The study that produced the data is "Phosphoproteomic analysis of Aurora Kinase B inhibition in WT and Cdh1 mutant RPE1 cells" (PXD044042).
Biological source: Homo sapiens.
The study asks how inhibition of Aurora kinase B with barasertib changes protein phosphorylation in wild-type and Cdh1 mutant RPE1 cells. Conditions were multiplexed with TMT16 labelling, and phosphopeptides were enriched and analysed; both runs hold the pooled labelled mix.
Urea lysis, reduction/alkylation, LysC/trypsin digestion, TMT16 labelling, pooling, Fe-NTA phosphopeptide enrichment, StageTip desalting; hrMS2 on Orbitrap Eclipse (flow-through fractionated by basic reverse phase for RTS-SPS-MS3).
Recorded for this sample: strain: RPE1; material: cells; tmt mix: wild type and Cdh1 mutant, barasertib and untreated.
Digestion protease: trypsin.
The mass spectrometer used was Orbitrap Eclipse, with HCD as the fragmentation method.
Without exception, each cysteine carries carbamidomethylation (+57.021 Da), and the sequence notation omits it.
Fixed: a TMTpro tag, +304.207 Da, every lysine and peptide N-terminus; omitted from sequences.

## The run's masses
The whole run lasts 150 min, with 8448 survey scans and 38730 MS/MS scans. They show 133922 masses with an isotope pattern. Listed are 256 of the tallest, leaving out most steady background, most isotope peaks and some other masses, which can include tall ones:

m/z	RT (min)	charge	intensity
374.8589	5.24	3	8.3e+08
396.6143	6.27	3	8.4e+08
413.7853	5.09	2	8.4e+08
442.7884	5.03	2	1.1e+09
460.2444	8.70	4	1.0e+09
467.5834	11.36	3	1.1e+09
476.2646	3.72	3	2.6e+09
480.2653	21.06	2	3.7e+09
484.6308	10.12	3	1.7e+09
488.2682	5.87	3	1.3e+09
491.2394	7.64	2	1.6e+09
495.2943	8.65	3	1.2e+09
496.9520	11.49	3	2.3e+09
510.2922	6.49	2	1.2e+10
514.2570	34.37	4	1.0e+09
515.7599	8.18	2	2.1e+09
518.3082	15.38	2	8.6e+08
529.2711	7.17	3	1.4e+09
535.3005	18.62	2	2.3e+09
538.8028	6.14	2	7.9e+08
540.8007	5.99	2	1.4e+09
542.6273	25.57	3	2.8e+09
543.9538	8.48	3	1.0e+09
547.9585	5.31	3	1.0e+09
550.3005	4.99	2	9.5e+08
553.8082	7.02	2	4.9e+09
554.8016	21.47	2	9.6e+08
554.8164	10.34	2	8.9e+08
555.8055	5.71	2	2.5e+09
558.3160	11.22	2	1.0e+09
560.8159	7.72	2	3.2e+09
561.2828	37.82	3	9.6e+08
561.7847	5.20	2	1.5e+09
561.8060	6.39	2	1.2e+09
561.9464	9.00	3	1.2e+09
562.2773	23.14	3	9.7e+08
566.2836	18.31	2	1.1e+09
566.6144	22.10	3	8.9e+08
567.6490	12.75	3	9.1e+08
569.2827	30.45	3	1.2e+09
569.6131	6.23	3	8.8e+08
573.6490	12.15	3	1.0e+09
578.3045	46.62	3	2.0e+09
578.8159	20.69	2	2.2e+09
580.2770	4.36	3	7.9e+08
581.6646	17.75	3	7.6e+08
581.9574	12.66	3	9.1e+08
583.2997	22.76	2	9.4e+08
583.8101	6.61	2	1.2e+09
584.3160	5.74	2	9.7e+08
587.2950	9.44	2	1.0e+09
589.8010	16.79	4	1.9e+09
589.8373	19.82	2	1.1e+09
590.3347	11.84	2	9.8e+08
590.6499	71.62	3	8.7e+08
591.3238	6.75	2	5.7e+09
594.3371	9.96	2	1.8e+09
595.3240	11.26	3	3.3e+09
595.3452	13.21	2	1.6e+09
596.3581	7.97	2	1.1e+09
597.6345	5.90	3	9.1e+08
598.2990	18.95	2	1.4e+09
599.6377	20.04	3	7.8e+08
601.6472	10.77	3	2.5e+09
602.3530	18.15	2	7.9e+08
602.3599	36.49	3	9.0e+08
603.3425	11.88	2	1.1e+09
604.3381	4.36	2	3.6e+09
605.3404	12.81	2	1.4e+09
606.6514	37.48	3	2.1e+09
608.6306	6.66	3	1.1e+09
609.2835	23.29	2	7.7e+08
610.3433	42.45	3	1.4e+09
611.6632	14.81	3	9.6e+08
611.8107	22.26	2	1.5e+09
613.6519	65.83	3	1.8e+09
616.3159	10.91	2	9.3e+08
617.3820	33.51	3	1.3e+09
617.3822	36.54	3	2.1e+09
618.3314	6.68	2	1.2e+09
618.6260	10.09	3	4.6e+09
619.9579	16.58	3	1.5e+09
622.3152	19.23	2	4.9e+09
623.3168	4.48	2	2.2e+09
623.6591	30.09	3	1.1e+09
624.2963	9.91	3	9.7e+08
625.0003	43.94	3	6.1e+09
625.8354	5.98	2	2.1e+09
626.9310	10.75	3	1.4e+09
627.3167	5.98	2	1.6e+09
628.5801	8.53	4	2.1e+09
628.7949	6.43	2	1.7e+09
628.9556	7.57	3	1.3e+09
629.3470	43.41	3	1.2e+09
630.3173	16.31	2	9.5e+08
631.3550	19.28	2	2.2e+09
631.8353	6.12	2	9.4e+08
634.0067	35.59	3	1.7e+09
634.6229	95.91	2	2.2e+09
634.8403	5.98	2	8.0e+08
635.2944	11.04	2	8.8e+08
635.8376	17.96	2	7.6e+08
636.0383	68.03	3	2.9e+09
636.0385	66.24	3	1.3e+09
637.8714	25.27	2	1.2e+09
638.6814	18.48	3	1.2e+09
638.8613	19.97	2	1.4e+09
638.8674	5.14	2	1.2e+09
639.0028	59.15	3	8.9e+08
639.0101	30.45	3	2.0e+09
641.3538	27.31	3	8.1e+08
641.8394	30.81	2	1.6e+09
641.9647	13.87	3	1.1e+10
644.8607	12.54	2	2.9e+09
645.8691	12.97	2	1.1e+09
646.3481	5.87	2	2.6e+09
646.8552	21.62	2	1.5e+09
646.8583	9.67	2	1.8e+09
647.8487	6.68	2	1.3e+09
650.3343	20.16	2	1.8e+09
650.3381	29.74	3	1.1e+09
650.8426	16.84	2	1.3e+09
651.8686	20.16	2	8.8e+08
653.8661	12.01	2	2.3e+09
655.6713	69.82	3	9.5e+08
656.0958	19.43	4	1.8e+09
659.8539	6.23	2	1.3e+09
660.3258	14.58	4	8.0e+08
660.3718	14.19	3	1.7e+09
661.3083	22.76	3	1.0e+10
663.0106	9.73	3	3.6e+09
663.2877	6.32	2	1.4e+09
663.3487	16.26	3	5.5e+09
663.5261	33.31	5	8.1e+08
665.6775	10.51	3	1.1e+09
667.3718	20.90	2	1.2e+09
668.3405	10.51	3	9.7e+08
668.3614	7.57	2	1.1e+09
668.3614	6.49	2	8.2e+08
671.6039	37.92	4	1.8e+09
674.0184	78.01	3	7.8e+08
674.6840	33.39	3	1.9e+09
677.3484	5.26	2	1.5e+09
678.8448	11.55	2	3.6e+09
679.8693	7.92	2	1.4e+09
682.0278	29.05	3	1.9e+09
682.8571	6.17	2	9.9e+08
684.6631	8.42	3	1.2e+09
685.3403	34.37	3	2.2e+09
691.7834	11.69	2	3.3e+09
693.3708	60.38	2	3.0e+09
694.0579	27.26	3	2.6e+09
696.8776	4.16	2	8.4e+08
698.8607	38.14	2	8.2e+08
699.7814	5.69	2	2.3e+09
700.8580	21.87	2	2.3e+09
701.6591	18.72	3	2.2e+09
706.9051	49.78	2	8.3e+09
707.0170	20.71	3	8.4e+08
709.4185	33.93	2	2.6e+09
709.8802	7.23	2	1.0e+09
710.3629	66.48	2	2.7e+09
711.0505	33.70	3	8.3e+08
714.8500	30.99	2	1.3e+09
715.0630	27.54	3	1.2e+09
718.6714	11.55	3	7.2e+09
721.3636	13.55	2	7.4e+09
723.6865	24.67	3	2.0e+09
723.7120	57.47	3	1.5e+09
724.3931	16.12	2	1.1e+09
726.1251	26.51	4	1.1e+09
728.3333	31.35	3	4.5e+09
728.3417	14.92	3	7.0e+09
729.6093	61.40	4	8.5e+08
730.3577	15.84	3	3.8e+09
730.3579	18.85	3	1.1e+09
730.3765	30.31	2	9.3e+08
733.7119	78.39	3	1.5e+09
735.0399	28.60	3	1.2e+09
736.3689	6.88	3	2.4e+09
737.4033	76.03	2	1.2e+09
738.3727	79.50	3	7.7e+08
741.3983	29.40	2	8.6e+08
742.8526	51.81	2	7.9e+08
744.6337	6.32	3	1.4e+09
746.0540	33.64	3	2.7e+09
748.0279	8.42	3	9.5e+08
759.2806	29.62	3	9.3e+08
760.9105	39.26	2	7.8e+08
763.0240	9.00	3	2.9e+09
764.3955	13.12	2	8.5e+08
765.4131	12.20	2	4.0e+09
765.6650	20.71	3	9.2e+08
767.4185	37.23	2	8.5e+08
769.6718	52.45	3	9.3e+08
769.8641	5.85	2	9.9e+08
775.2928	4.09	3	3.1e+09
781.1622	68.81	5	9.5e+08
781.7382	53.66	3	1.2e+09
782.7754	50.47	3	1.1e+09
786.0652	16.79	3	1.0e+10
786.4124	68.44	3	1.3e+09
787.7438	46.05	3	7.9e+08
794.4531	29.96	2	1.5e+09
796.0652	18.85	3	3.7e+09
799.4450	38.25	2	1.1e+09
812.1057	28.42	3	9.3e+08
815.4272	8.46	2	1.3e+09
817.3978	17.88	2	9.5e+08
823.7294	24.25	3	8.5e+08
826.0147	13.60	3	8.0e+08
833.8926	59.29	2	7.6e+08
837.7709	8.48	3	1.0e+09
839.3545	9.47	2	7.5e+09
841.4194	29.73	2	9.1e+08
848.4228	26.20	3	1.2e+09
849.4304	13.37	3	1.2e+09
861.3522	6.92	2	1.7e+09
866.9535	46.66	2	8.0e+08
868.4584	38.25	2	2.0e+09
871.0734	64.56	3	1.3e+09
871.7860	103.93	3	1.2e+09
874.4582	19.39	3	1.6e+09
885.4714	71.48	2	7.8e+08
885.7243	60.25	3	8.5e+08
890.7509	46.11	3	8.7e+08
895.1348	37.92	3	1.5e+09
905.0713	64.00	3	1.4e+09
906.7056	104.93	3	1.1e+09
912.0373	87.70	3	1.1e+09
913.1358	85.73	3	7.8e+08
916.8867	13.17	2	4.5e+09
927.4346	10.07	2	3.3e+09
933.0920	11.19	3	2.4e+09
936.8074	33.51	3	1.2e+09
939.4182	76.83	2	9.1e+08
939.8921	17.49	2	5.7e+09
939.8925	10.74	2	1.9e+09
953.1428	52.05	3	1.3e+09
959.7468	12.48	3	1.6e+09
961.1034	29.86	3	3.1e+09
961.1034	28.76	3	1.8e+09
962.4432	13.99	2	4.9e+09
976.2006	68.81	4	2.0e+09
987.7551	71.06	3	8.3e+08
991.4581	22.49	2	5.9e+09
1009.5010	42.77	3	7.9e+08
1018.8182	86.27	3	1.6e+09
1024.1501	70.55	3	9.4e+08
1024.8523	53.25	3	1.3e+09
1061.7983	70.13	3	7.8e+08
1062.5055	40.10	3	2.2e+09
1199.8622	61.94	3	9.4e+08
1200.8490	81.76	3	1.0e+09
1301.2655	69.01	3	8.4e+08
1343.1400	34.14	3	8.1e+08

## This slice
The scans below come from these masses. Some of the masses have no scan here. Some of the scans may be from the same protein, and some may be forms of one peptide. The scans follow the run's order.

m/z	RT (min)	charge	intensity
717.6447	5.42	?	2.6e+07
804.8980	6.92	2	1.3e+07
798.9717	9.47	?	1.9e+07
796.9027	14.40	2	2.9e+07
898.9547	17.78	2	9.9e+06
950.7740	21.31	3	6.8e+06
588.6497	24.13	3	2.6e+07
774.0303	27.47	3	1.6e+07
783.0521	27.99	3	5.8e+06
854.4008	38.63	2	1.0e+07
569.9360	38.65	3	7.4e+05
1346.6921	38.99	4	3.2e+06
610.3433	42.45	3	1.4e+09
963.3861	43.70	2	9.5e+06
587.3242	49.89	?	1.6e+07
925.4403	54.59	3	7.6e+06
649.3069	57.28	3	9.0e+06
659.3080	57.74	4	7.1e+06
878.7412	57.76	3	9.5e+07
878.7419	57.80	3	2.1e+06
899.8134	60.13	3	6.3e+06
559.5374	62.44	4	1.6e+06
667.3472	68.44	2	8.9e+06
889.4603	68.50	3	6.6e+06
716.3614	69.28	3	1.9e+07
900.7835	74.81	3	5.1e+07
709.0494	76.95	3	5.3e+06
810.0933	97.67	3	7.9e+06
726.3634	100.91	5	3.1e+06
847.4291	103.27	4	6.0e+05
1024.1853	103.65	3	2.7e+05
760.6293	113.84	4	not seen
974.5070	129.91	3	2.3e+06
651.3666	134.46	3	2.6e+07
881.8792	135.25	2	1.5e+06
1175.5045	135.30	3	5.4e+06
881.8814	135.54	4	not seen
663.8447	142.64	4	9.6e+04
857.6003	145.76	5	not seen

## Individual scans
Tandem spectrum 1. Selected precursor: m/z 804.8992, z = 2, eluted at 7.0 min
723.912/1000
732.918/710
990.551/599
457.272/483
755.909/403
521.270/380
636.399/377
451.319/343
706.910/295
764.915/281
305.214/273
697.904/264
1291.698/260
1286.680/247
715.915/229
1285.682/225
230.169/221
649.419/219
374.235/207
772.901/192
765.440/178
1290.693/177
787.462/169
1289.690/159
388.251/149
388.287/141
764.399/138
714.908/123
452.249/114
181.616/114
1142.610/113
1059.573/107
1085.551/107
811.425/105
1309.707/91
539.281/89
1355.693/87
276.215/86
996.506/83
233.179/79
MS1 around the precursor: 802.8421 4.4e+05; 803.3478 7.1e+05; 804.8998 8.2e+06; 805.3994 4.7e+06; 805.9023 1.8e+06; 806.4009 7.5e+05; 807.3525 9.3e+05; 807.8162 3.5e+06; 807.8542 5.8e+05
Ion assignments:
intact tag 305.21
y1 451.32
b1 452.25
b2-98 521.27
y3 636.40
precursor-98^2 755.91
y4 765.44
precursor-64^2 772.90
y6 990.55
y7-98 1059.57
Possible sequences: {"M(+15.99)S(+79.97)PQEGQK": 0.99}
Protein: E3 ubiquitin-protein ligase TRIM22 (TRIM22, Q8IYM9)

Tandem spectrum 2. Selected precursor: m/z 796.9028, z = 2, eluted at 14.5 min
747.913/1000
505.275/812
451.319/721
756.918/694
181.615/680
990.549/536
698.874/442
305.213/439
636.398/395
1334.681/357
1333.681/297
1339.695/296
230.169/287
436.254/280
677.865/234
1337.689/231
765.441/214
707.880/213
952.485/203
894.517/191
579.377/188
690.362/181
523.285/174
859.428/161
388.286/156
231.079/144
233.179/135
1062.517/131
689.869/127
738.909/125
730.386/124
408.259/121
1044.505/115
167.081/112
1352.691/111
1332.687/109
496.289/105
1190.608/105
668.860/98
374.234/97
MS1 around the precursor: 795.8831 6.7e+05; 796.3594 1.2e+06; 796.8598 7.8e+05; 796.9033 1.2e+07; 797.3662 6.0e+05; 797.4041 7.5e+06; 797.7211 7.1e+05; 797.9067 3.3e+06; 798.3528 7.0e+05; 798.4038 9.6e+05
Relative to scan 1, this peptide measures about 15.99 Da lighter. The peaks in common include that scan's y1, y3, y4 and y6. Shifted by that mass: scan 1's b1 to 436.25.
Ion assignments:
intact tag 305.21
a1 408.26
b1 436.25
y1 451.32
b2-98 505.28
y2 579.38
y3 636.40
b4-98 730.39
precursor-98^2 747.91
y4 765.44
b5-98 859.43
y6 990.55
b7-98 1044.51
Possible sequences: {"MS(+79.97)PQEGQK": 0.99}
Protein: E3 ubiquitin-protein ligase TRIM22 (TRIM22, Q8IYM9)

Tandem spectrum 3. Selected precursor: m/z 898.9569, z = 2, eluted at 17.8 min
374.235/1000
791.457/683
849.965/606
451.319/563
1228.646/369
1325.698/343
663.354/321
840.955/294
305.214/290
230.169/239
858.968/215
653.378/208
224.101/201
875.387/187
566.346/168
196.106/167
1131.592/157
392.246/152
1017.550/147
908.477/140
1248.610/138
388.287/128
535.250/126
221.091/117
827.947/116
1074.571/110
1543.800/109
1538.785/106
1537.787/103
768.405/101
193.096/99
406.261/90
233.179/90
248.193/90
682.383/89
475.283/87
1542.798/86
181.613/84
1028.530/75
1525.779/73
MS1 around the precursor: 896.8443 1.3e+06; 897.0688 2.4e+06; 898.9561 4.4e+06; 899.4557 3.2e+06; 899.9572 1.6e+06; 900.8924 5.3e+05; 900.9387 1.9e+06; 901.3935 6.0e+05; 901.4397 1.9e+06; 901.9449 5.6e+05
Ion assignments:
intact tag 305.21
y1 451.32
int(PPGGPE) 535.25
y2 566.35
y10^2 663.35
b5-98 682.38
y4 791.46
precursor-98^2 849.97
b7-98 908.48
y6 1017.55
y7 1074.57
y8 1131.59
y9 1228.65
b10-98 1248.61
y10 1325.70
Possible sequences: {"S(+79.97)PPGGPEPQDK": 0.99}
Protein: Caspase recruitment domain-containing protein 10 (CARD10, Q9BWT7)

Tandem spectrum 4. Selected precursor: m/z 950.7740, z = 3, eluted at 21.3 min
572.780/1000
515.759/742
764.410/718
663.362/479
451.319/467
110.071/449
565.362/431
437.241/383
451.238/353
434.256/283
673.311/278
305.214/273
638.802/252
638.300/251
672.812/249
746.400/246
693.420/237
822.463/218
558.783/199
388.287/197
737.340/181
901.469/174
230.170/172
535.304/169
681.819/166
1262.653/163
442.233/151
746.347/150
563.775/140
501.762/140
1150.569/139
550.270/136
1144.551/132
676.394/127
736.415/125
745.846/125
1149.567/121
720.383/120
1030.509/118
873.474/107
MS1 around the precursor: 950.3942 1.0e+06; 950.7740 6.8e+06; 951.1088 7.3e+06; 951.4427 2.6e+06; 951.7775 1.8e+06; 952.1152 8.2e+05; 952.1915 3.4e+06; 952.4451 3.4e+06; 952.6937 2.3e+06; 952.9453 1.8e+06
Ion assignments:
imm H 110.07
intact tag 305.21
b1 434.26
b5-18^2 442.23
b5^2 451.24
y1 451.32
b6^2 515.76
b2 535.30
b7-18^2 563.78
y2 565.36
b7^2 572.78
b8^2 638.30
b8^2 iso1 638.80
b3 663.36
b9-18^2 672.81
b9-18^2 iso1 673.31
y3-17 676.39
b9^2 681.82
y3 693.42
a4 736.42
b10^2 745.85
b10^2 iso1 746.35
b4-18 746.40
b4 764.41
y4 822.46
a5 873.47
b5 901.47
b6 1030.51
b7 1144.55
y7-98 1149.57
y7-98 iso1 1150.57
y8-98 1262.65
Possible sequences: {"ETQTHENMSQLS(+79.97)EEEQNK": 0.99}
Protein: Kanadaptin (SLC4A1AP, Q9BWU0)

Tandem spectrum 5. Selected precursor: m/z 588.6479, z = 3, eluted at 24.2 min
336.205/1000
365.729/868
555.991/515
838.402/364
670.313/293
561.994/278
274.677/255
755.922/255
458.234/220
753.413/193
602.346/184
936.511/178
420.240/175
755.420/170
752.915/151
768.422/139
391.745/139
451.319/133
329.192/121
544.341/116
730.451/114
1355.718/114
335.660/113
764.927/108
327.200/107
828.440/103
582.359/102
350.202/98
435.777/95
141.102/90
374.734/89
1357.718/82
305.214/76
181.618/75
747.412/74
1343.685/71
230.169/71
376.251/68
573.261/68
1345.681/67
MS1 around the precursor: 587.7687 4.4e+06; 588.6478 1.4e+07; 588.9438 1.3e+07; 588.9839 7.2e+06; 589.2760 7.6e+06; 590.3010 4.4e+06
Ion assignments:
b2^2 274.68
intact tag 305.21
b4-98^2 365.73
y1 451.32
y9^3 458.23
precursor-98^3 555.99
y2 582.36
b4-98 730.45
y4 768.42
y6 936.51
Possible sequences: {"SRLS(+79.97)PAGEMK": 0.98}
Protein: Bcl-2-like protein 13 (BCL2L13, Q9BXK5)

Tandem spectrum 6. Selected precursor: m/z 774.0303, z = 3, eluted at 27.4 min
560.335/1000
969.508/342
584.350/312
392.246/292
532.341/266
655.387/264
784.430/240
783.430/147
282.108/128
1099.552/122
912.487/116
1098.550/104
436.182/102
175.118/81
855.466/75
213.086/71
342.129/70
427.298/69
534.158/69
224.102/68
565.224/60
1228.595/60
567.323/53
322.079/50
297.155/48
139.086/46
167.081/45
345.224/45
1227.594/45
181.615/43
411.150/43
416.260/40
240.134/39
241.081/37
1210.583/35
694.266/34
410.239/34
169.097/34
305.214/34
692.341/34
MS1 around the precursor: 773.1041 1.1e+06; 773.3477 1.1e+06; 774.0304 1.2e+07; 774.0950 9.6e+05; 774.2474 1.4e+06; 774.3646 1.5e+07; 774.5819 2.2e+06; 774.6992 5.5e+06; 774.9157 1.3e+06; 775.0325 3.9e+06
Ion assignments:
int(PA) 169.10
y1 175.12
int(PD) 213.09
int(APA) 240.13
int(PAAG) 297.16
intact tag 305.21
int(PGS(+79.97)) 322.08
int(PDE) 342.13
y3 345.22
b1 392.25
int(PAAGI) 410.24
y4 416.26
a3 532.34
int(PGS(+79.97)PD) 534.16
b3 560.34
y6-17 567.32
y6 584.35
y7 655.39
b6-98 783.43
y8 784.43
y9 855.47
y10 912.49
y11 969.51
y12 1098.55
y12 iso1 1099.55
y13 1227.59
y13 iso1 1228.60
Possible sequences: {"SPAPGS(+79.97)PDEEGGAEAPAAGIR": 0.99}
Protein: Synemin (SYNM, O15061)

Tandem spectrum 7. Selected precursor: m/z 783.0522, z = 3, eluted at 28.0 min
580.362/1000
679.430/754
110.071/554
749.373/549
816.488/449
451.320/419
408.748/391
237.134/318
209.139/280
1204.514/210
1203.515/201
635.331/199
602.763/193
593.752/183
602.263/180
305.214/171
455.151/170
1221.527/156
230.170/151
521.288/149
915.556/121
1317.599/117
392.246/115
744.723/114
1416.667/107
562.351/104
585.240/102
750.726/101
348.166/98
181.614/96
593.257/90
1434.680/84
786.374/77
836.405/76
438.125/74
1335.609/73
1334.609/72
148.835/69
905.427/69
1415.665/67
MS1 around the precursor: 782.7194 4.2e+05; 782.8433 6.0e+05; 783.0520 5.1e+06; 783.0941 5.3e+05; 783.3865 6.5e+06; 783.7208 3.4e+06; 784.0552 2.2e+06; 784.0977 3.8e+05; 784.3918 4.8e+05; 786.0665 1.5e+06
Ion assignments:
imm H 110.07
int(VH-28) 209.14
int(VH) 237.13
intact tag 305.21
b1 392.25
y4^2 408.75
y1 451.32
b2 521.29
y2-18 562.35
y2 580.36
b3 635.33
y3 679.43
b4 749.37
y4 816.49
b5 836.41
b6-98 905.43
y5 915.56
b9-98 1221.53
b10-98 1334.61
b10-98 iso1 1335.61
Possible sequences: {"SENNSS(+79.97)NSDIVHVEK": 0.60, "SENNSSNS(+79.97)DIVHVEK": 0.40}
Protein: Bcl-2-like protein 13 (BCL2L13, Q9BXK5)

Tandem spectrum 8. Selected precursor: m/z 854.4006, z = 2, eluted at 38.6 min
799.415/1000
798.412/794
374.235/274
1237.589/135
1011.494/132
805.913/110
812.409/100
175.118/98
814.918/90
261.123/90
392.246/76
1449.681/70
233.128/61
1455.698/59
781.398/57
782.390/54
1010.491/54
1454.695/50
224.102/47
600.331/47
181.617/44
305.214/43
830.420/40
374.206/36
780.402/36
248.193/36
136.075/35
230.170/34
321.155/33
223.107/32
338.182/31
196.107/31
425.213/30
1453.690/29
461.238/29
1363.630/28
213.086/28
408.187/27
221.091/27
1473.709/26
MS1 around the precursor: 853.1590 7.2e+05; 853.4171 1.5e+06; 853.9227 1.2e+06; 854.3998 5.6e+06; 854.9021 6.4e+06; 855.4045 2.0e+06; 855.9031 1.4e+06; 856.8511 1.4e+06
Ion assignments:
imm Y 136.08
y1 175.12
intact tag 305.21
y2-17 321.16
y2 338.18
int(PYL) 374.21
y3-17 408.19
y3 425.21
int(PYLS) 461.24
b3-98 600.33
y6-18 780.40
y6 798.41
b5-98 812.41
y8 1010.49
Possible sequences: {"S(+79.97)PEPDPYLSYR": 0.99}
Protein: Dual specificity protein kinase CLK3 (CLK3, P49761)

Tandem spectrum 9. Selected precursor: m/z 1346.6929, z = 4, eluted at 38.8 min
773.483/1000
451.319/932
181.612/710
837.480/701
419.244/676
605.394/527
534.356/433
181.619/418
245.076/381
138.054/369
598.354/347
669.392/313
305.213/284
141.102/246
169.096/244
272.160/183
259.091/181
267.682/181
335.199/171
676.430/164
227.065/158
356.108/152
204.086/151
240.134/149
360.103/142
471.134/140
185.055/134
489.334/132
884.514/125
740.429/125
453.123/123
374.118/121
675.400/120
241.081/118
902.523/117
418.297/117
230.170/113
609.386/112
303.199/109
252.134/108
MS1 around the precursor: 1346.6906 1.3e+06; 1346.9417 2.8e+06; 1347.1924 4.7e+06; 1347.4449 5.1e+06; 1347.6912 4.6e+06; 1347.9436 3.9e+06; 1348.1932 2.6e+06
Ion assignments: nothing assigned
Possible sequences: not identified

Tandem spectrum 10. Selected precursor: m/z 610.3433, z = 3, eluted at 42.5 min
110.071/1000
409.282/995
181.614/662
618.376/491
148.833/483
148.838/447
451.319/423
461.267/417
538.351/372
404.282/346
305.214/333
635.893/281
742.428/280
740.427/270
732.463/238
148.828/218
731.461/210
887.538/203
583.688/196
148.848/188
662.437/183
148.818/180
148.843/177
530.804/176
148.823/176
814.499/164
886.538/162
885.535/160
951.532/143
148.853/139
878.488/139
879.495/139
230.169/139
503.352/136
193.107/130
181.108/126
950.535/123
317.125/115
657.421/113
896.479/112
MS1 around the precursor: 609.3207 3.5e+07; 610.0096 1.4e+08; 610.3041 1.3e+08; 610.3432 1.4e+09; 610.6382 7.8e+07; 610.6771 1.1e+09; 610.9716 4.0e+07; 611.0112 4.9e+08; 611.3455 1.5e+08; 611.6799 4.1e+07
Ion assignments: nothing assigned
Possible sequences: not identified

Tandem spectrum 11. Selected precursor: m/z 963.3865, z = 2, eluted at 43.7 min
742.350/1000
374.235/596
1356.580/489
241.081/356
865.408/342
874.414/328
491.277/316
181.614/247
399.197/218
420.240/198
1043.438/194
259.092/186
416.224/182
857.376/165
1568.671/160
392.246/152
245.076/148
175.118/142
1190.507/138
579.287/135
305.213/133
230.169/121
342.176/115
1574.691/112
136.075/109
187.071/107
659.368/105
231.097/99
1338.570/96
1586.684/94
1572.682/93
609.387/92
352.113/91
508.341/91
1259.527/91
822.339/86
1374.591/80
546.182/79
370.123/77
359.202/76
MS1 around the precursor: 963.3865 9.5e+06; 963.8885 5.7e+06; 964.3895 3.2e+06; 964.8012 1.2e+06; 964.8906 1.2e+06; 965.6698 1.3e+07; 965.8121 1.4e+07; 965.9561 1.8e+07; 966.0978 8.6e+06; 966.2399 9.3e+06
Ion assignments:
imm Y 136.08
y1 175.12
intact tag 305.21
y3-17 342.18
y3 359.20
y4-17 399.20
y4 416.22
y5 579.29
y6 742.35
y7 857.38
y9 1043.44
y10 1190.51
y11-98 1259.53
y12-98 1356.58
Possible sequences: {"S(+79.97)PS(+79.97)FGEDYYGPSR": 0.99}
Protein: Dual specificity protein kinase CLK3 (CLK3, P49761)

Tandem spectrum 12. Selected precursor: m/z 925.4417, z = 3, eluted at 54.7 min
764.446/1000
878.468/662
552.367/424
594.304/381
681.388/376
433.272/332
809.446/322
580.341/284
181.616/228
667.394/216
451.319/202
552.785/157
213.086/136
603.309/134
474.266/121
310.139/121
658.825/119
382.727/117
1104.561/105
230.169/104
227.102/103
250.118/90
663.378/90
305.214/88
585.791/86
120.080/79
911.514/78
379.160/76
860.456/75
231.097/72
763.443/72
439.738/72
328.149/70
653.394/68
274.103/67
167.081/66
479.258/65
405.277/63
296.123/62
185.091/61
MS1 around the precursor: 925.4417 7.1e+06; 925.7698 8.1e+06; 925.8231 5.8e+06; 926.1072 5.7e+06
Ion assignments:
imm F 120.08
int(PD-28) 185.09
int(PD) 213.09
int(PE) 227.10
int(ET) 231.10
int(SAD) 274.10
intact tag 305.21
int(PET-18) 310.14
int(PET) 328.15
y4^2 382.73
a1 405.28
b1 433.27
y1 451.32
y2 552.37
b2 580.34
a3 653.39
b3-18 663.38
y3 667.39
b3 681.39
y4 764.45
b4 809.45
b5-98 878.47
y5 911.51
b7-98 1104.56
Possible sequences: {"QFTQS(+79.97)PETEASADSFPDTK": 0.99}
Protein: Synemin (SYNM, O15061)

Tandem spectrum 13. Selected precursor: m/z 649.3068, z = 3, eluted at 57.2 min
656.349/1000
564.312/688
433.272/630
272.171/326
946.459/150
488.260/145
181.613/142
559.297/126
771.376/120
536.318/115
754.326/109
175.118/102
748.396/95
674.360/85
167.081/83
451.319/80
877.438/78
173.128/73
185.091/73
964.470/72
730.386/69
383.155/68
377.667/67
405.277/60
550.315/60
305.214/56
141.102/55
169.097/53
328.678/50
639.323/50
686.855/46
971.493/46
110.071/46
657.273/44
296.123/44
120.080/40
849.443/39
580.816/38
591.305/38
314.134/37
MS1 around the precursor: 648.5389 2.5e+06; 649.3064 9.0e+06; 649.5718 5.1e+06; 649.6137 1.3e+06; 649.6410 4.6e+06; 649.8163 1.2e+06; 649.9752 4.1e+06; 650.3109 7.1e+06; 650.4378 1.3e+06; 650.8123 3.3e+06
Ion assignments:
imm F 120.08
int(PA-28) 141.10
int(PS-18) 167.08
int(PA) 169.10
y1 175.12
int(PS) 185.09
y2 272.17
int(PSE-18) 296.12
intact tag 305.21
int(PSE) 314.13
y6-98^2 328.68
y6^2 377.67
a1 405.28
b1 433.27
y4-98 488.26
a2 536.32
y5-98 559.30
b2 564.31
y6-98 656.35
y5 657.27
b4-18 730.39
b4 748.40
y6 754.33
y7-98 771.38
a5 849.44
b5 877.44
b6-18 946.46
b6 964.47
y9-98 971.49
Possible sequences: {"QMPSESLDPAFS(+79.97)PR": 0.99}
Protein: BRISC complex subunit Abraxas 2 (ABRAXAS2, Q15018)

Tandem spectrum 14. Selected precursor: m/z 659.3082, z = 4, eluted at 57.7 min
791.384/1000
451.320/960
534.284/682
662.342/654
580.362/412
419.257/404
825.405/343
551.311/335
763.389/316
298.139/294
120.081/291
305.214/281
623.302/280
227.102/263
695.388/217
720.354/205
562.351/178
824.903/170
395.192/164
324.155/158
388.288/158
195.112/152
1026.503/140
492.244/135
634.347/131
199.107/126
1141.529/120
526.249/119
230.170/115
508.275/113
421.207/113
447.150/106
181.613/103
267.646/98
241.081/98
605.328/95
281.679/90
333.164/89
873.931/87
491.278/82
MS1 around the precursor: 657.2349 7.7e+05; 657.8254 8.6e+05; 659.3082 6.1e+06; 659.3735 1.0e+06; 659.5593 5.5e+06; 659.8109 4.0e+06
Ion assignments:
imm F 120.08
int(PP) 195.11
int(EP-28) 199.11
int(EP) 227.10
y2-18^2 281.68
int(PEA) 298.14
intact tag 305.21
int(EPP) 324.16
int(PPEA) 395.19
b1 419.26
int(EPPP) 421.21
y1 451.32
int(PPPEA) 492.24
int(PPEAL) 508.28
int(PEALD) 526.25
b2 534.28
y2-18 562.35
y2 580.36
int(PPPEAL) 605.33
int(PPEALD) 623.30
a3 634.35
b3 662.34
y3 695.39
a4 763.39
b4 791.38
y12-98^2 824.90
y6-98 1026.50
y7-98 1141.53
Possible sequences: {"NDQEPPPEALDFS(+79.97)DDEK": 0.99}
Protein: H/ACA ribonucleoprotein complex non-core subunit NAF1 (NAF1, Q96HR8)

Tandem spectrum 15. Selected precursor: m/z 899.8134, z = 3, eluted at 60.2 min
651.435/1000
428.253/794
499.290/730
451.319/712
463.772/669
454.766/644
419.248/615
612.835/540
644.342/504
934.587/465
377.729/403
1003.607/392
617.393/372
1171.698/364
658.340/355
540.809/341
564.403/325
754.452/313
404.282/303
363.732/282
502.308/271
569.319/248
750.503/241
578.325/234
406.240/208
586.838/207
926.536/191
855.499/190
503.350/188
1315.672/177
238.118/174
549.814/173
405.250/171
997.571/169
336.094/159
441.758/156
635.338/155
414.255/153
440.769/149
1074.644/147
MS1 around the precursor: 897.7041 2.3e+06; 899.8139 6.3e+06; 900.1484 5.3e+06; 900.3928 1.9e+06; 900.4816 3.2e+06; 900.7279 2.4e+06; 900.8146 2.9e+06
Ion assignments:
int(PAS(+79.97)) 336.09
b5^2 377.73
b1 404.28
b6-18^2 419.25
b6^2 428.25
y1 451.32
b7-18^2 454.77
b7^2 463.77
b8^2 499.29
y7-98^2 502.31
b2 503.35
b9-18^2 540.81
b9^2 549.81
y2 564.40
b10-18^2 569.32
b10^2 578.33
b4 617.39
y9^2 635.34
y3 651.44
b11^2 658.34
y4 750.50
b5 754.45
b6 855.50
b7 926.54
y6 934.59
b8 997.57
y7-98 1003.61
y8-98 1074.64
y9-98 1171.70
b11 1315.67
Possible sequences: {"VVGGHTAATGCLPAS(+79.97)PSVSLK": 0.98}
Protein: Ectoderm-neural cortex protein 1 (ENC1, O14682)

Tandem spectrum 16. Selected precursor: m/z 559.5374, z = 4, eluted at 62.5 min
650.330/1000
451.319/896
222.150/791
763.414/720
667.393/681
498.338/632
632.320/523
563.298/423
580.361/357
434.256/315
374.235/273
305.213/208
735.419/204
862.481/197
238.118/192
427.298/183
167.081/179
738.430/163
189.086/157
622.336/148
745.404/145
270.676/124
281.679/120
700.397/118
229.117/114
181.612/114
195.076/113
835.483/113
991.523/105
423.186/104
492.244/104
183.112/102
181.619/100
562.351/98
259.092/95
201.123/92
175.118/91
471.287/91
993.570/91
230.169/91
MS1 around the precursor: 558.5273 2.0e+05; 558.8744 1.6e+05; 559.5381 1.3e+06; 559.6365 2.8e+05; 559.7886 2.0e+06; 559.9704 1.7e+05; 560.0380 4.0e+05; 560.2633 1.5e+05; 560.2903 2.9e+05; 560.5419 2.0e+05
Ion assignments:
int(SL-18) 183.11
int(SL) 201.12
int(VE) 229.12
int(EE) 259.09
y2-18^2 281.68
intact tag 305.21
b1 434.26
y1 451.32
y2-18 562.35
b2 563.30
y2 580.36
a3 622.34
b3-18 632.32
b3 650.33
y3 667.39
a4 735.42
y4 738.43
b4-18 745.40
b4 763.41
y5 835.48
b5 862.48
b6 991.52
Possible sequences: {"EESLVEELS(+79.97)PASEK": 0.99}
Protein: Bcl-2-like protein 13 (BCL2L13, Q9BXK5)

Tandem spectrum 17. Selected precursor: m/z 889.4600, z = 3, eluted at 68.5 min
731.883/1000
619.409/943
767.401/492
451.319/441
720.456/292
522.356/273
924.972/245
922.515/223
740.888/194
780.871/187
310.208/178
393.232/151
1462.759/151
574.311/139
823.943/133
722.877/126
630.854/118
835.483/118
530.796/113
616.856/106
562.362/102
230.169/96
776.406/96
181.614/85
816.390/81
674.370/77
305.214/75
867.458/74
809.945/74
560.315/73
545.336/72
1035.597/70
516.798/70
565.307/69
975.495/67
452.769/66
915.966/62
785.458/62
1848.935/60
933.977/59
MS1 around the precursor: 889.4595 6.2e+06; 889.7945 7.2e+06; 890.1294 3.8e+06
Ion assignments:
intact tag 305.21
y3^2 310.21
b5-98^2 393.23
y1 451.32
y2 522.36
b7-98^2 530.80
b2-17 545.34
b2 562.36
b8-98^2 574.31
y3 619.41
b9-98^2 630.85
b10-98^2 674.37
y4 720.46
b11-98^2 731.88
b12-98^2 767.40
b11^2 780.87
b5-98 785.46
b12^2 816.39
b13-98^2 823.94
y5 835.48
b14-98^2 867.46
y6 922.52
b15-98^2 924.97
b16-98^2 975.50
y7 1035.60
b11-98 1462.76
b15-98 1848.94
Possible sequences: {"TRPGS(+79.97)FQSLSDALSDTPAK": 0.99}
Protein: Spermatogenesis-defective protein 39 homolog (VIPAS39, Q9H9C1)

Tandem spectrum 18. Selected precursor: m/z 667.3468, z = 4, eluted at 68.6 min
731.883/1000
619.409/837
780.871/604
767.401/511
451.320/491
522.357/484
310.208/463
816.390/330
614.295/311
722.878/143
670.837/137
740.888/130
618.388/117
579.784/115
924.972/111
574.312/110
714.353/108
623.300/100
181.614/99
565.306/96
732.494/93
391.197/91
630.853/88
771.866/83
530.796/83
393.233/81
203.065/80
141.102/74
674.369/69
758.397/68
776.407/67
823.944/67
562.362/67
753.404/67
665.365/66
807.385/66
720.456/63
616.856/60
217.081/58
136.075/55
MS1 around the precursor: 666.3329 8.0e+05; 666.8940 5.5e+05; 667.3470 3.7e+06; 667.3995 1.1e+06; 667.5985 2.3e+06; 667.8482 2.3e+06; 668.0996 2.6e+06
The same neutral mass as scan 17, at another charge and at about the same time. The peaks in common include that scan's b2, b11^2, b12^2, y1, y2, y3, y3^2 and y4.
Ion assignments:
int(SD) 203.07
int(DT) 217.08
y3^2 310.21
b5-98^2 393.23
y1 451.32
y2 522.36
b7-98^2 530.80
b2 562.36
b8-98^2 574.31
b7^2 579.78
b8-18^2 614.30
y3 619.41
b8^2 623.30
b9-98^2 630.85
b9-18^2 670.84
b10-98^2 674.37
b10-18^2 714.35
y4 720.46
b11-98^2 731.88
b12-98^2 767.40
b11-18^2 771.87
b11^2 780.87
b12-18^2 807.39
b12^2 816.39
b13-98^2 823.94
b15-98^2 924.97
Possible sequences: {"TRPGS(+79.97)FQSLSDALSDTPAK": 0.95}
Protein: Spermatogenesis-defective protein 39 homolog (VIPAS39, Q9H9C1)

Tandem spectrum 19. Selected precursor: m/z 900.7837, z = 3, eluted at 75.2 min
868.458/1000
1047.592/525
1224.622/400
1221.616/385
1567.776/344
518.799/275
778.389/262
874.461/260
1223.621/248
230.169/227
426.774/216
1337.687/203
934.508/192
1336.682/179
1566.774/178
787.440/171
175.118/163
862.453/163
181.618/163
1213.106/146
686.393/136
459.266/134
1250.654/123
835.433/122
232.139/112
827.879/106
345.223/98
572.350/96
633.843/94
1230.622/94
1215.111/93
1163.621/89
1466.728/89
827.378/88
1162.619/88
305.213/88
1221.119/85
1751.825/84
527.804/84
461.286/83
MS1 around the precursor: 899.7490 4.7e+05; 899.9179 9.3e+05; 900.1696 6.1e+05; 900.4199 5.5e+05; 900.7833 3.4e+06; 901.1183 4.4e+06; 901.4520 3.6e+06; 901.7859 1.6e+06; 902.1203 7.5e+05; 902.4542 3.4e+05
Ion assignments:
y1 175.12
y2 232.14
intact tag 305.21
y3 345.22
b2^2 426.77
y4 459.27
b3-98^2 461.29
b4-98^2 518.80
y5 572.35
b6-98^2 633.84
y6 686.39
b9-98^2 778.39
y7 787.44
b9^2 827.38
b9^2 iso1 827.88
y8 934.51
y9 1047.59
y10 1162.62
y10 iso1 1163.62
y12 1336.68
y12 iso1 1337.69
y14 1566.77
Possible sequences: {"KDS(+79.97)DTESSDLFTNLNLGR": 0.99}
Protein: Zinc finger protein 330 (ZNF330, Q9Y3S2)

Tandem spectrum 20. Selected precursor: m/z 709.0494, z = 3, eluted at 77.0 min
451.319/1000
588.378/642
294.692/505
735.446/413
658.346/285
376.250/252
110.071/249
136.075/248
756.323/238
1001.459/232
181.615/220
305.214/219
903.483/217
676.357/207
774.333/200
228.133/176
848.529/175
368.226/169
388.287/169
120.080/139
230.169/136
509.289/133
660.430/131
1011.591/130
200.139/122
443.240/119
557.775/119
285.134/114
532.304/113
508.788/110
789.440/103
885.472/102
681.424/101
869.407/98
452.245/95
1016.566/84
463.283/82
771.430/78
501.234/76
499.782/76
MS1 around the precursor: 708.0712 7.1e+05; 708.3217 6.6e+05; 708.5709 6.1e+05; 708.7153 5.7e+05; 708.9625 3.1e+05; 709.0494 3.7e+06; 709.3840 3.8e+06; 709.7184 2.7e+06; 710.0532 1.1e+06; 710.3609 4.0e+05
Ion assignments:
imm H 110.07
imm F 120.08
imm Y 136.08
int(IN-28) 200.14
int(IN) 228.13
int(FH) 285.13
y2^2 294.69
intact tag 305.21
y3^2 368.23
b1 376.25
y1 451.32
b2 463.28
b3-98 532.30
y2 588.38
b5-98 676.36
y3 735.45
b5-18 756.32
b5 774.33
b6-98 789.44
y4 848.53
b6-18 869.41
b7-98 903.48
b7 1001.46
y5 1011.59
b8-98 1016.57
Possible sequences: {"ASS(+79.97)GSINIYLFHK": 0.95}
Protein: Ectoderm-neural cortex protein 1 (ENC1, O14682)

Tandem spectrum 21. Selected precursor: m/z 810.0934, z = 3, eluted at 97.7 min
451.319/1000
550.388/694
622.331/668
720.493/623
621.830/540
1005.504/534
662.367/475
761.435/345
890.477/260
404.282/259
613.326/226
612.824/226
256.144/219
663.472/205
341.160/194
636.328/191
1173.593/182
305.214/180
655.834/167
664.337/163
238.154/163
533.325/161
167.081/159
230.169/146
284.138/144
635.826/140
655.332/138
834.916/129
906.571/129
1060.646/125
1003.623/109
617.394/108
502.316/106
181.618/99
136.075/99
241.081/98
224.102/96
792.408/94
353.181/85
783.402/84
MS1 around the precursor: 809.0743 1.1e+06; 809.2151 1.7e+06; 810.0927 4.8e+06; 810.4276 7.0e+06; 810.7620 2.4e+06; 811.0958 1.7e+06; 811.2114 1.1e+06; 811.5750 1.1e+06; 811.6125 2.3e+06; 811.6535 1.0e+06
Ion assignments:
int(PW-28) 256.14
int(PW) 284.14
intact tag 305.21
int(GPW) 341.16
b1 404.28
y1 451.32
y6^2 502.32
b2 533.33
y2 550.39
b3 662.37
y3 663.47
y4 720.49
b4 761.44
b5 890.48
y5 906.57
y6 1003.62
b6 1005.50
y7 1060.65
b8-98 1173.59
Possible sequences: {"VEEVEDVS(+79.97)PGPWGLVK": 0.99}
Protein: Synemin (SYNM, O15061)

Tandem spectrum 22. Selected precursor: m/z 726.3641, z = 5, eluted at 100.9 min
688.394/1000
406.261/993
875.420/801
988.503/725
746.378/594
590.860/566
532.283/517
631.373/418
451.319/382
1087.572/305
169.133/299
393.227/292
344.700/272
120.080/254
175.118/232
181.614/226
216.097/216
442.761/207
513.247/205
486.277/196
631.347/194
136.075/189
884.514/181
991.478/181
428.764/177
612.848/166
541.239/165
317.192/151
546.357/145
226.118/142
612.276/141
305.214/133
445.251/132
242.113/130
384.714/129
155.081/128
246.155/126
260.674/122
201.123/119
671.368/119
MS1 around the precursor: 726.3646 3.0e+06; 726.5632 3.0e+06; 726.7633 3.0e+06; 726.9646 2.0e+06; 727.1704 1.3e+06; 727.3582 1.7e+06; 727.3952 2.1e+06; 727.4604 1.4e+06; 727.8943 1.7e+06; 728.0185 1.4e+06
Ion assignments:
imm F 120.08
int(GP) 155.08
y1 175.12
int(QS) 216.10
int(PQ) 226.12
y2 246.16
intact tag 305.21
y3 317.19
b1 406.26
y4 445.25
y5 532.28
y6 631.35
b3 631.37
b4-17 671.37
b4 688.39
y7 746.38
y8 875.42
b6 884.51
y9 988.50
y10 1087.57
Possible sequences: {"TPQGPVSAT(+79.97)VEVSSPTGFAQSQVLEDVSQAAR": 0.45, "TPQGPVS(+79.97)ATVEVSSPTGFAQSQVLEDVSQAAR": 0.25, "TPQGPVSATVEVSS(+79.97)PTGFAQSQVLEDVSQAAR": 0.10, "anything else": 0.20}
Protein: Synemin (SYNM, O15061), if the peptide is right

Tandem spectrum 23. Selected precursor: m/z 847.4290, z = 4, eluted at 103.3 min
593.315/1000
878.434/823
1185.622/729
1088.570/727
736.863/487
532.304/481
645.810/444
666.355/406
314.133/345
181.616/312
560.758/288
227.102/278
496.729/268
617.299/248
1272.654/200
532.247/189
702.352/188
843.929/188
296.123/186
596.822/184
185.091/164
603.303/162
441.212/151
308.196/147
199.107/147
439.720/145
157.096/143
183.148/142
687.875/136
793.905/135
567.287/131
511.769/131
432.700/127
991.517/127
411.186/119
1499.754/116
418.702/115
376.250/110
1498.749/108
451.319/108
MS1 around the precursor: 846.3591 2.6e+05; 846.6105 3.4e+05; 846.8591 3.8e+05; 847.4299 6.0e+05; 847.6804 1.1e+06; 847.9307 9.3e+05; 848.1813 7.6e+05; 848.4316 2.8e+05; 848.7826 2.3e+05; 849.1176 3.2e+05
Ion assignments:
int(PS-28) 157.10
int(PS) 185.09
int(TP) 199.11
int(PE) 227.10
int(SPE-18) 296.12
int(PPL) 308.20
int(SPE) 314.13
b1 376.25
int(PSPE) 411.19
b5^2 432.70
y8^2 439.72
b6^2 496.73
b8-98^2 511.77
b7^2 532.25
b3-98 532.30
b8^2 560.76
y5 567.29
y11^2 593.32
b10-98^2 596.82
b9^2 617.30
b10^2 645.81
y6 666.36
b11^2 702.35
b12-18^2 736.86
b14-18^2 843.93
y8 878.43
y9 991.52
y10 1088.57
y11 1185.62
y12 1272.65
y14 1498.75
y14 iso1 1499.75
Possible sequences: {"ASS(+79.97)PHQAGLGLSLTPSPESPPLPDVSAFSR": 0.75, "AS(+79.97)SPHQAGLGLSLTPSPESPPLPDVSAFSR": 0.25}
Protein: Protein transport protein Sec16B (SEC16B, Q96JE7)

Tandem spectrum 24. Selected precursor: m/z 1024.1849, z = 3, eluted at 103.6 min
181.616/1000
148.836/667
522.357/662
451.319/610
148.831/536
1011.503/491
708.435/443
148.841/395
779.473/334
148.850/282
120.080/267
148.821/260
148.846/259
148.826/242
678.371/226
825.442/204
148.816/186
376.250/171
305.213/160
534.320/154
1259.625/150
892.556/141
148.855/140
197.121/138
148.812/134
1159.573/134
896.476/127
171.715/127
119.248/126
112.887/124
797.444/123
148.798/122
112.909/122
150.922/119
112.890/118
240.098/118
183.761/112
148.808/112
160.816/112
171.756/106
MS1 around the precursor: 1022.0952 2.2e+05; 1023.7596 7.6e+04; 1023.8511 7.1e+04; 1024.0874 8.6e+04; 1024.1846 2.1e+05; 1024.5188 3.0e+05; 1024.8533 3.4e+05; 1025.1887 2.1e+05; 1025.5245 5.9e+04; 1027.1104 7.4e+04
Ion assignments:
imm F 120.08
intact tag 305.21
b1 376.25
y1 451.32
y2 522.36
b3 534.32
b5 678.37
y3 708.44
y4 779.47
a6 797.44
b6 825.44
y5 892.56
b7 896.48
b8 1011.50
b10 1259.63
Possible sequences: {"ASASGFADFTSFGNEEQQLAWAK": 0.99}
Protein: Isoform 2 of Epidermal growth factor receptor substrate 15-like 1 (EPS15L1, Q9UBC2-2)

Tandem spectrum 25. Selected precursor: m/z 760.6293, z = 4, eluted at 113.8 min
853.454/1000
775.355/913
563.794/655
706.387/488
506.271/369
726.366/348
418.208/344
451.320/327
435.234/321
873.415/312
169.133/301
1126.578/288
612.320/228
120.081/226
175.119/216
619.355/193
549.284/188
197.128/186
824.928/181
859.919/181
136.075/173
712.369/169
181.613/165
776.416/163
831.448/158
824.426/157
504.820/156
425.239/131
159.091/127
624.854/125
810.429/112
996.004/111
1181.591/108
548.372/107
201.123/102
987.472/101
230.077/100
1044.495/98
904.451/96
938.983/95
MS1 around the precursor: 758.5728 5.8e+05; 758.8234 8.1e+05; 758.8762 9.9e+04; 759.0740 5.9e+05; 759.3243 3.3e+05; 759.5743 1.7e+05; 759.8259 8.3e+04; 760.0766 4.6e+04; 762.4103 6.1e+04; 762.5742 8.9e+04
Ion assignments: nothing assigned
Possible sequences: unknown

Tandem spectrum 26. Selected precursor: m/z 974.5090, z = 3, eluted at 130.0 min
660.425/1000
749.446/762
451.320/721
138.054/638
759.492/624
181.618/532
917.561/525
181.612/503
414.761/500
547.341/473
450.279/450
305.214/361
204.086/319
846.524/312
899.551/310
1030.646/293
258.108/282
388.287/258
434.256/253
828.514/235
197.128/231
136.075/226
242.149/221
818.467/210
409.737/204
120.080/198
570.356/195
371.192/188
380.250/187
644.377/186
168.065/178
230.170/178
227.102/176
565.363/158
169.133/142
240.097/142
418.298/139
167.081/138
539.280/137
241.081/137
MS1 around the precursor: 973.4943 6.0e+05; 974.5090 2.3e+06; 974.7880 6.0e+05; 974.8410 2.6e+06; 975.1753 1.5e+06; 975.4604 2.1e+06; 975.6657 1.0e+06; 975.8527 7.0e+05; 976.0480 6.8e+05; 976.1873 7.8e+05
Ion assignments:
int(QE-18) 240.10
int(LQ) 242.15
int(QE) 258.11
intact tag 305.21
int(LQE) 371.19
y5-98^2 409.74
b1 434.26
y1 451.32
b2 547.34
y2 565.36
b3 660.43
y4 749.45
b4 759.49
y5-98 818.47
b5-18 828.51
b5 846.52
b6-18 899.55
b6 917.56
b7 1030.65
Possible sequences: {"ELLVSALQELESSTSNS(+79.97)PSNK": 0.95}
Protein: Conserved oligomeric Golgi complex subunit 1 (COG1, Q8WTW3)

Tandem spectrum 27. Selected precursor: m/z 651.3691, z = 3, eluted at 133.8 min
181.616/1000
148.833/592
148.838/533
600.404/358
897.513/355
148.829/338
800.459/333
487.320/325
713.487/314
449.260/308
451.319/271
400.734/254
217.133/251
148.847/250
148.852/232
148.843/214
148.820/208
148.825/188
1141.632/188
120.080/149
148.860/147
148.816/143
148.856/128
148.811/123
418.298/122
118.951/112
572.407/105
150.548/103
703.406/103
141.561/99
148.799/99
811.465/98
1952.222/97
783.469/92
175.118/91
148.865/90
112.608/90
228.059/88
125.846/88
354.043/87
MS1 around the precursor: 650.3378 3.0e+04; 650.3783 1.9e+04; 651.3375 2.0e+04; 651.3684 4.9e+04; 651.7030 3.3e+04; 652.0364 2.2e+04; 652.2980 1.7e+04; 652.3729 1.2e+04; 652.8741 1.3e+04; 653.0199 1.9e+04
Ion assignments:
imm F 120.08
y1 175.12
y8^2 400.73
b1 418.30
y9^2 449.26
b2-98 487.32
b3-98 600.40
y7 703.41
b4-98 713.49
a4 783.47
y8 800.46
b4 811.47
y9 897.51
y11 1141.63
Possible sequences: {"LS(+79.97)ILPFPPSAGSILR": 0.99}
Protein: Caspase recruitment domain-containing protein 10 (CARD10, Q9BWT7)

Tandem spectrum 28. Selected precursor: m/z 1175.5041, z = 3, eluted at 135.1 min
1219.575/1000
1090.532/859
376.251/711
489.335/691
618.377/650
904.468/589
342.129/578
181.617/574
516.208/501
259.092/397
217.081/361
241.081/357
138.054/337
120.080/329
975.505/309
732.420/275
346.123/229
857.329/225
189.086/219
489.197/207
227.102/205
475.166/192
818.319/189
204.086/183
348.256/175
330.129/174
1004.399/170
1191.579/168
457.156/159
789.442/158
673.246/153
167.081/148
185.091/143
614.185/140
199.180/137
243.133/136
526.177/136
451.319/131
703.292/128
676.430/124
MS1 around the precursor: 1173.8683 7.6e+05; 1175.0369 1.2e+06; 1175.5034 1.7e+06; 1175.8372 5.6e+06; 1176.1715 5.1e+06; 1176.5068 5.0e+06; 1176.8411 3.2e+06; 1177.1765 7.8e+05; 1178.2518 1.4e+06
Ion assignments:
imm F 120.08
int(PS-18) 167.08
int(PS) 185.09
int(EP) 227.10
int(EE-18) 241.08
int(LE) 243.13
int(EE) 259.09
int(VDD) 330.13
int(DEP) 342.13
a1 348.26
b1 376.25
int(DPED) 457.16
int(PEDF) 489.20
b2 489.34
b3 618.38
int(PEDFVD) 703.29
b4 732.42
b5 789.44
b6 904.47
b7 975.51
b8 1090.53
a9 1191.58
b9 1219.58
Possible sequences: {"ALENGDADEPSFSDPEDFVDDVS(+79.97)EEELLG": 0.35, "ALENGDADEPS(+79.97)FSDPEDFVDDVSEEELLG": 0.30, "ALENGDADEPSFS(+79.97)DPEDFVDDVSEEELLG": 0.25}
Protein: Eukaryotic translation initiation factor 3 subunit B (EIF3B, P55884)

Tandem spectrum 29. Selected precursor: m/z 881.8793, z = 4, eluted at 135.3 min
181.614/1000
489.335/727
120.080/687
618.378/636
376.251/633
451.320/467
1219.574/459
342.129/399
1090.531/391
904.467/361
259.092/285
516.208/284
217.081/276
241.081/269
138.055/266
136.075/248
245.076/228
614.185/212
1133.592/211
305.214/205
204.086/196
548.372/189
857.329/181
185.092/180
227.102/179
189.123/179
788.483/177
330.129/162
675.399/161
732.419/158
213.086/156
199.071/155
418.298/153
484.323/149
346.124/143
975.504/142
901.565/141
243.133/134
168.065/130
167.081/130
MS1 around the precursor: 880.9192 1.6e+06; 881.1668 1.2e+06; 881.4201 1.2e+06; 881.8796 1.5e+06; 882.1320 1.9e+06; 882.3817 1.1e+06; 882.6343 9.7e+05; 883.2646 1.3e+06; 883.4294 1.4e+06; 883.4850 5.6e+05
Ion assignments:
imm F 120.08
y2 189.12
intact tag 305.21
int(VDD) 330.13
int(DEP) 342.13
b1 376.25
b2 489.34
b3 618.38
b4 732.42
b6 904.47
b7 975.50
b8 1090.53
b9 1219.57
Possible sequences: {"ALENGDADEPSFSDPEDFVDDVS(+79.97)EEELLG": 0.35, "ALENGDADEPS(+79.97)FSDPEDFVDDVSEEELLG": 0.30, "ALENGDADEPSFS(+79.97)DPEDFVDDVSEEELLG": 0.25}
Protein: Eukaryotic translation initiation factor 3 subunit B (EIF3B, P55884)

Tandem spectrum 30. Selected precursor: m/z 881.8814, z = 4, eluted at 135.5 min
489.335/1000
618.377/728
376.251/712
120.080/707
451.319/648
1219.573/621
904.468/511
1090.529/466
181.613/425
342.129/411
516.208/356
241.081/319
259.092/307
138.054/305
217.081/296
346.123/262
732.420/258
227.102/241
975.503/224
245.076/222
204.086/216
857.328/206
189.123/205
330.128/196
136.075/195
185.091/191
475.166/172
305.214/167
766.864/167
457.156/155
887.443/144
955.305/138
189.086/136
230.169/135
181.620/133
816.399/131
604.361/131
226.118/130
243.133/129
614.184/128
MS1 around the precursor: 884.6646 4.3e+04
Ion assignments:
imm F 120.08
int(SE-28) 189.09
y2 189.12
int(SE) 217.08
int(EP) 227.10
int(EE-18) 241.08
int(LE) 243.13
int(DE) 245.08
int(EE) 259.09
intact tag 305.21
int(VDD) 330.13
int(DEP) 342.13
int(SEE) 346.12
b1 376.25
int(DPED) 457.16
int(SEEE) 475.17
b2 489.34
int(PS(+79.97)FSD) 614.18
b3 618.38
b4 732.42
b6-17 887.44
b6 904.47
b7 975.50
b8 1090.53
b9 1219.57
Possible sequences: {"ALENGDADEPS(+79.97)FSDPEDFVDDVSEEELLG": 0.50, "ALENGDADEPSFSDPEDFVDDVS(+79.97)EEELLG": 0.25, "ALENGDADEPSFS(+79.97)DPEDFVDDVSEEELLG": 0.15}
Protein: Eukaryotic translation initiation factor 3 subunit B (EIF3B, P55884)

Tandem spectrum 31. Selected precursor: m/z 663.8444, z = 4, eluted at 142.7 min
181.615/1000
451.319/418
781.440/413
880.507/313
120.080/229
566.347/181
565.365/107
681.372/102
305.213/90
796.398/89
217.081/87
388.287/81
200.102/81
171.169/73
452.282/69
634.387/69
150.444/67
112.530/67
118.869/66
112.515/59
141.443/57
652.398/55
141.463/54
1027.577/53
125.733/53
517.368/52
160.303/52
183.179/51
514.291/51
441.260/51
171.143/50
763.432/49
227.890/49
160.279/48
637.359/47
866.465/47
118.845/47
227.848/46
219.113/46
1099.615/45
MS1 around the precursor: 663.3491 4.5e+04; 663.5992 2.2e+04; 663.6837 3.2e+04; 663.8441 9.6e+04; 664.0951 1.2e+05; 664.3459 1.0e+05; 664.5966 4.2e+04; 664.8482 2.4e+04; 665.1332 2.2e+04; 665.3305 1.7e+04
Ion assignments:
imm F 120.08
int(AQ) 200.10
int(SE) 217.08
int(FA) 219.11
intact tag 305.21
y1 451.32
b1 452.28
b2 565.37
y2 566.35
b3-18 634.39
b3 652.40
y3 681.37
b4-18 763.43
b4 781.44
y4 796.40
b5 880.51
b6 1027.58
Possible sequences: {"FLSEVFAQLTDEATDDDK": 0.99}
Protein: Serine/threonine-protein phosphatase 4 regulatory subunit 3B (PPP4R3B, Q5MIZ7)

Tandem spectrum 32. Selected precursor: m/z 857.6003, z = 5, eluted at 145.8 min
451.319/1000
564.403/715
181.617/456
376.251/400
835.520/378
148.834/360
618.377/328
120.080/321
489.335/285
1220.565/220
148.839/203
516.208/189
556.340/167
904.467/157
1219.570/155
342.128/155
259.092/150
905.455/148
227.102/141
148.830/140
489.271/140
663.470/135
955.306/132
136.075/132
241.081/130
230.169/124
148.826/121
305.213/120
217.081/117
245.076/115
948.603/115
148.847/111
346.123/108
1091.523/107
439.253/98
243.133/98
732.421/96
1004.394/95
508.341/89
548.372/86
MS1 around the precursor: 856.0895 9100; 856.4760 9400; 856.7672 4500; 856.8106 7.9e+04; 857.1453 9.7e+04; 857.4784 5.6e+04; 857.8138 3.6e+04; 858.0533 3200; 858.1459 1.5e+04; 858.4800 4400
Ion assignments:
imm F 120.08
int(SE) 217.08
int(EP) 227.10
int(EE-18) 241.08
int(LE) 243.13
int(DE) 245.08
int(EE) 259.09
intact tag 305.21
int(DEP) 342.13
int(SEE) 346.12
b1 376.25
y1 451.32
b2 489.34
y2 564.40
b3 618.38
y3 663.47
b4 732.42
y5 835.52
b6 904.47
y6 948.60
b9 1219.57
b9 iso1 1220.57
Possible sequences: {"ALENGDADEPS(+79.97)FSDPEDFVDDVSEEELLGDVLK": 0.35, "ALENGDADEPSFS(+79.97)DPEDFVDDVSEEELLGDVLK": 0.30, "ALENGDADEPSFSDPEDFVDDVS(+79.97)EEELLGDVLK": 0.25}
Protein: Eukaryotic translation initiation factor 3 subunit B (EIF3B, P55884)

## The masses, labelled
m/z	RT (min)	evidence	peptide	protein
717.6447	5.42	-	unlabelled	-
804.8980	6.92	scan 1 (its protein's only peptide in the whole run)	M(+15.99)S(+79.97)PQEGQK	TRIM22 (rests on one peptide)
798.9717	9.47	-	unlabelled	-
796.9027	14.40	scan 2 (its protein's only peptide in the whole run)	MS(+79.97)PQEGQK	TRIM22 (rests on one peptide)
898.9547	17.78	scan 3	S(+79.97)PPGGPEPQDK	CARD10
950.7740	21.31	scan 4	ETQTHENMSQLS(+79.97)EEEQNK	SLC4A1AP
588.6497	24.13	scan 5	SRLS(+79.97)PAGEMK	BCL2L13
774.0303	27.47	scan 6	SPAPGS(+79.97)PDEEGGAEAPAAGIR	SYNM
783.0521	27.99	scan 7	SENNSS(+79.97)NSDIVHVEK (site uncertain)	BCL2L13
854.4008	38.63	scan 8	S(+79.97)PEPDPYLSYR	CLK3
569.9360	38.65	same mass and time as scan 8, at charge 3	S(+79.97)PEPDPYLSYR	CLK3
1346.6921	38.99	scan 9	unlabelled	-
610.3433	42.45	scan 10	unlabelled	-
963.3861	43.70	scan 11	S(+79.97)PS(+79.97)FGEDYYGPSR	CLK3
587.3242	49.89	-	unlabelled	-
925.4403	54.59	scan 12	QFTQS(+79.97)PETEASADSFPDTK	SYNM
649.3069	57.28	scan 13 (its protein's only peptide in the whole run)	QMPSESLDPAFS(+79.97)PR	ABRAXAS2 (rests on one peptide)
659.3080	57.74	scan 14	NDQEPPPEALDFS(+79.97)DDEK	NAF1
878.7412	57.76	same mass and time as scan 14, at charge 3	NDQEPPPEALDFS(+79.97)DDEK	NAF1
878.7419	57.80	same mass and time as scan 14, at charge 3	NDQEPPPEALDFS(+79.97)DDEK	NAF1
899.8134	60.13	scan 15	VVGGHTAATGCLPAS(+79.97)PSVSLK	ENC1
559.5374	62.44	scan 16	EESLVEELS(+79.97)PASEK	BCL2L13
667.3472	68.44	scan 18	TRPGS(+79.97)FQSLSDALSDTPAK	VIPAS39
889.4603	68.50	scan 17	TRPGS(+79.97)FQSLSDALSDTPAK	VIPAS39
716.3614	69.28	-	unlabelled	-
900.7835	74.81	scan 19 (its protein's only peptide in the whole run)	KDS(+79.97)DTESSDLFTNLNLGR	ZNF330 (rests on one peptide)
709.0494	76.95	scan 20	ASS(+79.97)GSINIYLFHK	ENC1
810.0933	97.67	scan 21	VEEVEDVS(+79.97)PGPWGLVK	SYNM
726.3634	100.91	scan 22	TPQGPVSAT(+79.97)VEVSSPTGFAQSQVLEDVSQAAR (only a guess)	SYNM, if the peptide is right
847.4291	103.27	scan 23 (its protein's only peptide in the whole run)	ASS(+79.97)PHQAGLGLSLTPSPESPPLPDVSAFSR (site uncertain)	SEC16B (rests on one peptide)
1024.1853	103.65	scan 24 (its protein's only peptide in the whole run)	ASASGFADFTSFGNEEQQLAWAK	EPS15L1 (rests on one peptide)
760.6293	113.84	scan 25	unlabelled	-
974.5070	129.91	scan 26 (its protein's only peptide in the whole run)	ELLVSALQELESSTSNS(+79.97)PSNK	COG1 (rests on one peptide)
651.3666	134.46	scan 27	LS(+79.97)ILPFPPSAGSILR	CARD10
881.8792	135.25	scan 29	ALENGDADEPSFSDPEDFVDDVS(+79.97)EEELLG (site uncertain)	EIF3B
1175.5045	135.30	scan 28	ALENGDADEPSFSDPEDFVDDVS(+79.97)EEELLG (site uncertain)	EIF3B
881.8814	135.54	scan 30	ALENGDADEPS(+79.97)FSDPEDFVDDVSEEELLG (site uncertain)	EIF3B
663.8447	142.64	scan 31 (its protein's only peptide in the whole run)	FLSEVFAQLTDEATDDDK	PPP4R3B (rests on one peptide)
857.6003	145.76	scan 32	ALENGDADEPS(+79.97)FSDPEDFVDDVSEEELLGDVLK (site uncertain)	EIF3B

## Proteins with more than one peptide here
- Scans 3 and 27: 2 peptides of Caspase recruitment domain-containing protein 10 (CARD10, Q9BWT7). These scans cover residues 519-533 and 606-616 of its 1032 residues.
- Scans 5, 7 and 16: 3 peptides of Bcl-2-like protein 13 (BCL2L13, Q9BXK5). These scans cover residues 298-312, 418-431 and 441-450 of its 485 residues.
- Scans 6, 12 and 21: 3 peptides of Synemin (SYNM, O15061). These scans cover residues 649-667, 770-785 and 1044-1064 of its 1565 residues. Scan 22 may belong here too.
- Scans 8 and 11: 2 peptides of Dual specificity protein kinase CLK3 (CLK3, P49761). These scans cover residues 9-19 and 76-88 of its 490 residues.
- Scans 15 and 20: 2 peptides of Ectoderm-neural cortex protein 1 (ENC1, O14682). These scans cover residues 13-25 and 392-412 of its 589 residues.
- Scans 28, 29, 30 and 32: 2 peptides of Eukaryotic translation initiation factor 3 subunit B (EIF3B, P55884). These scans cover residues 142-174 of its 814 residues.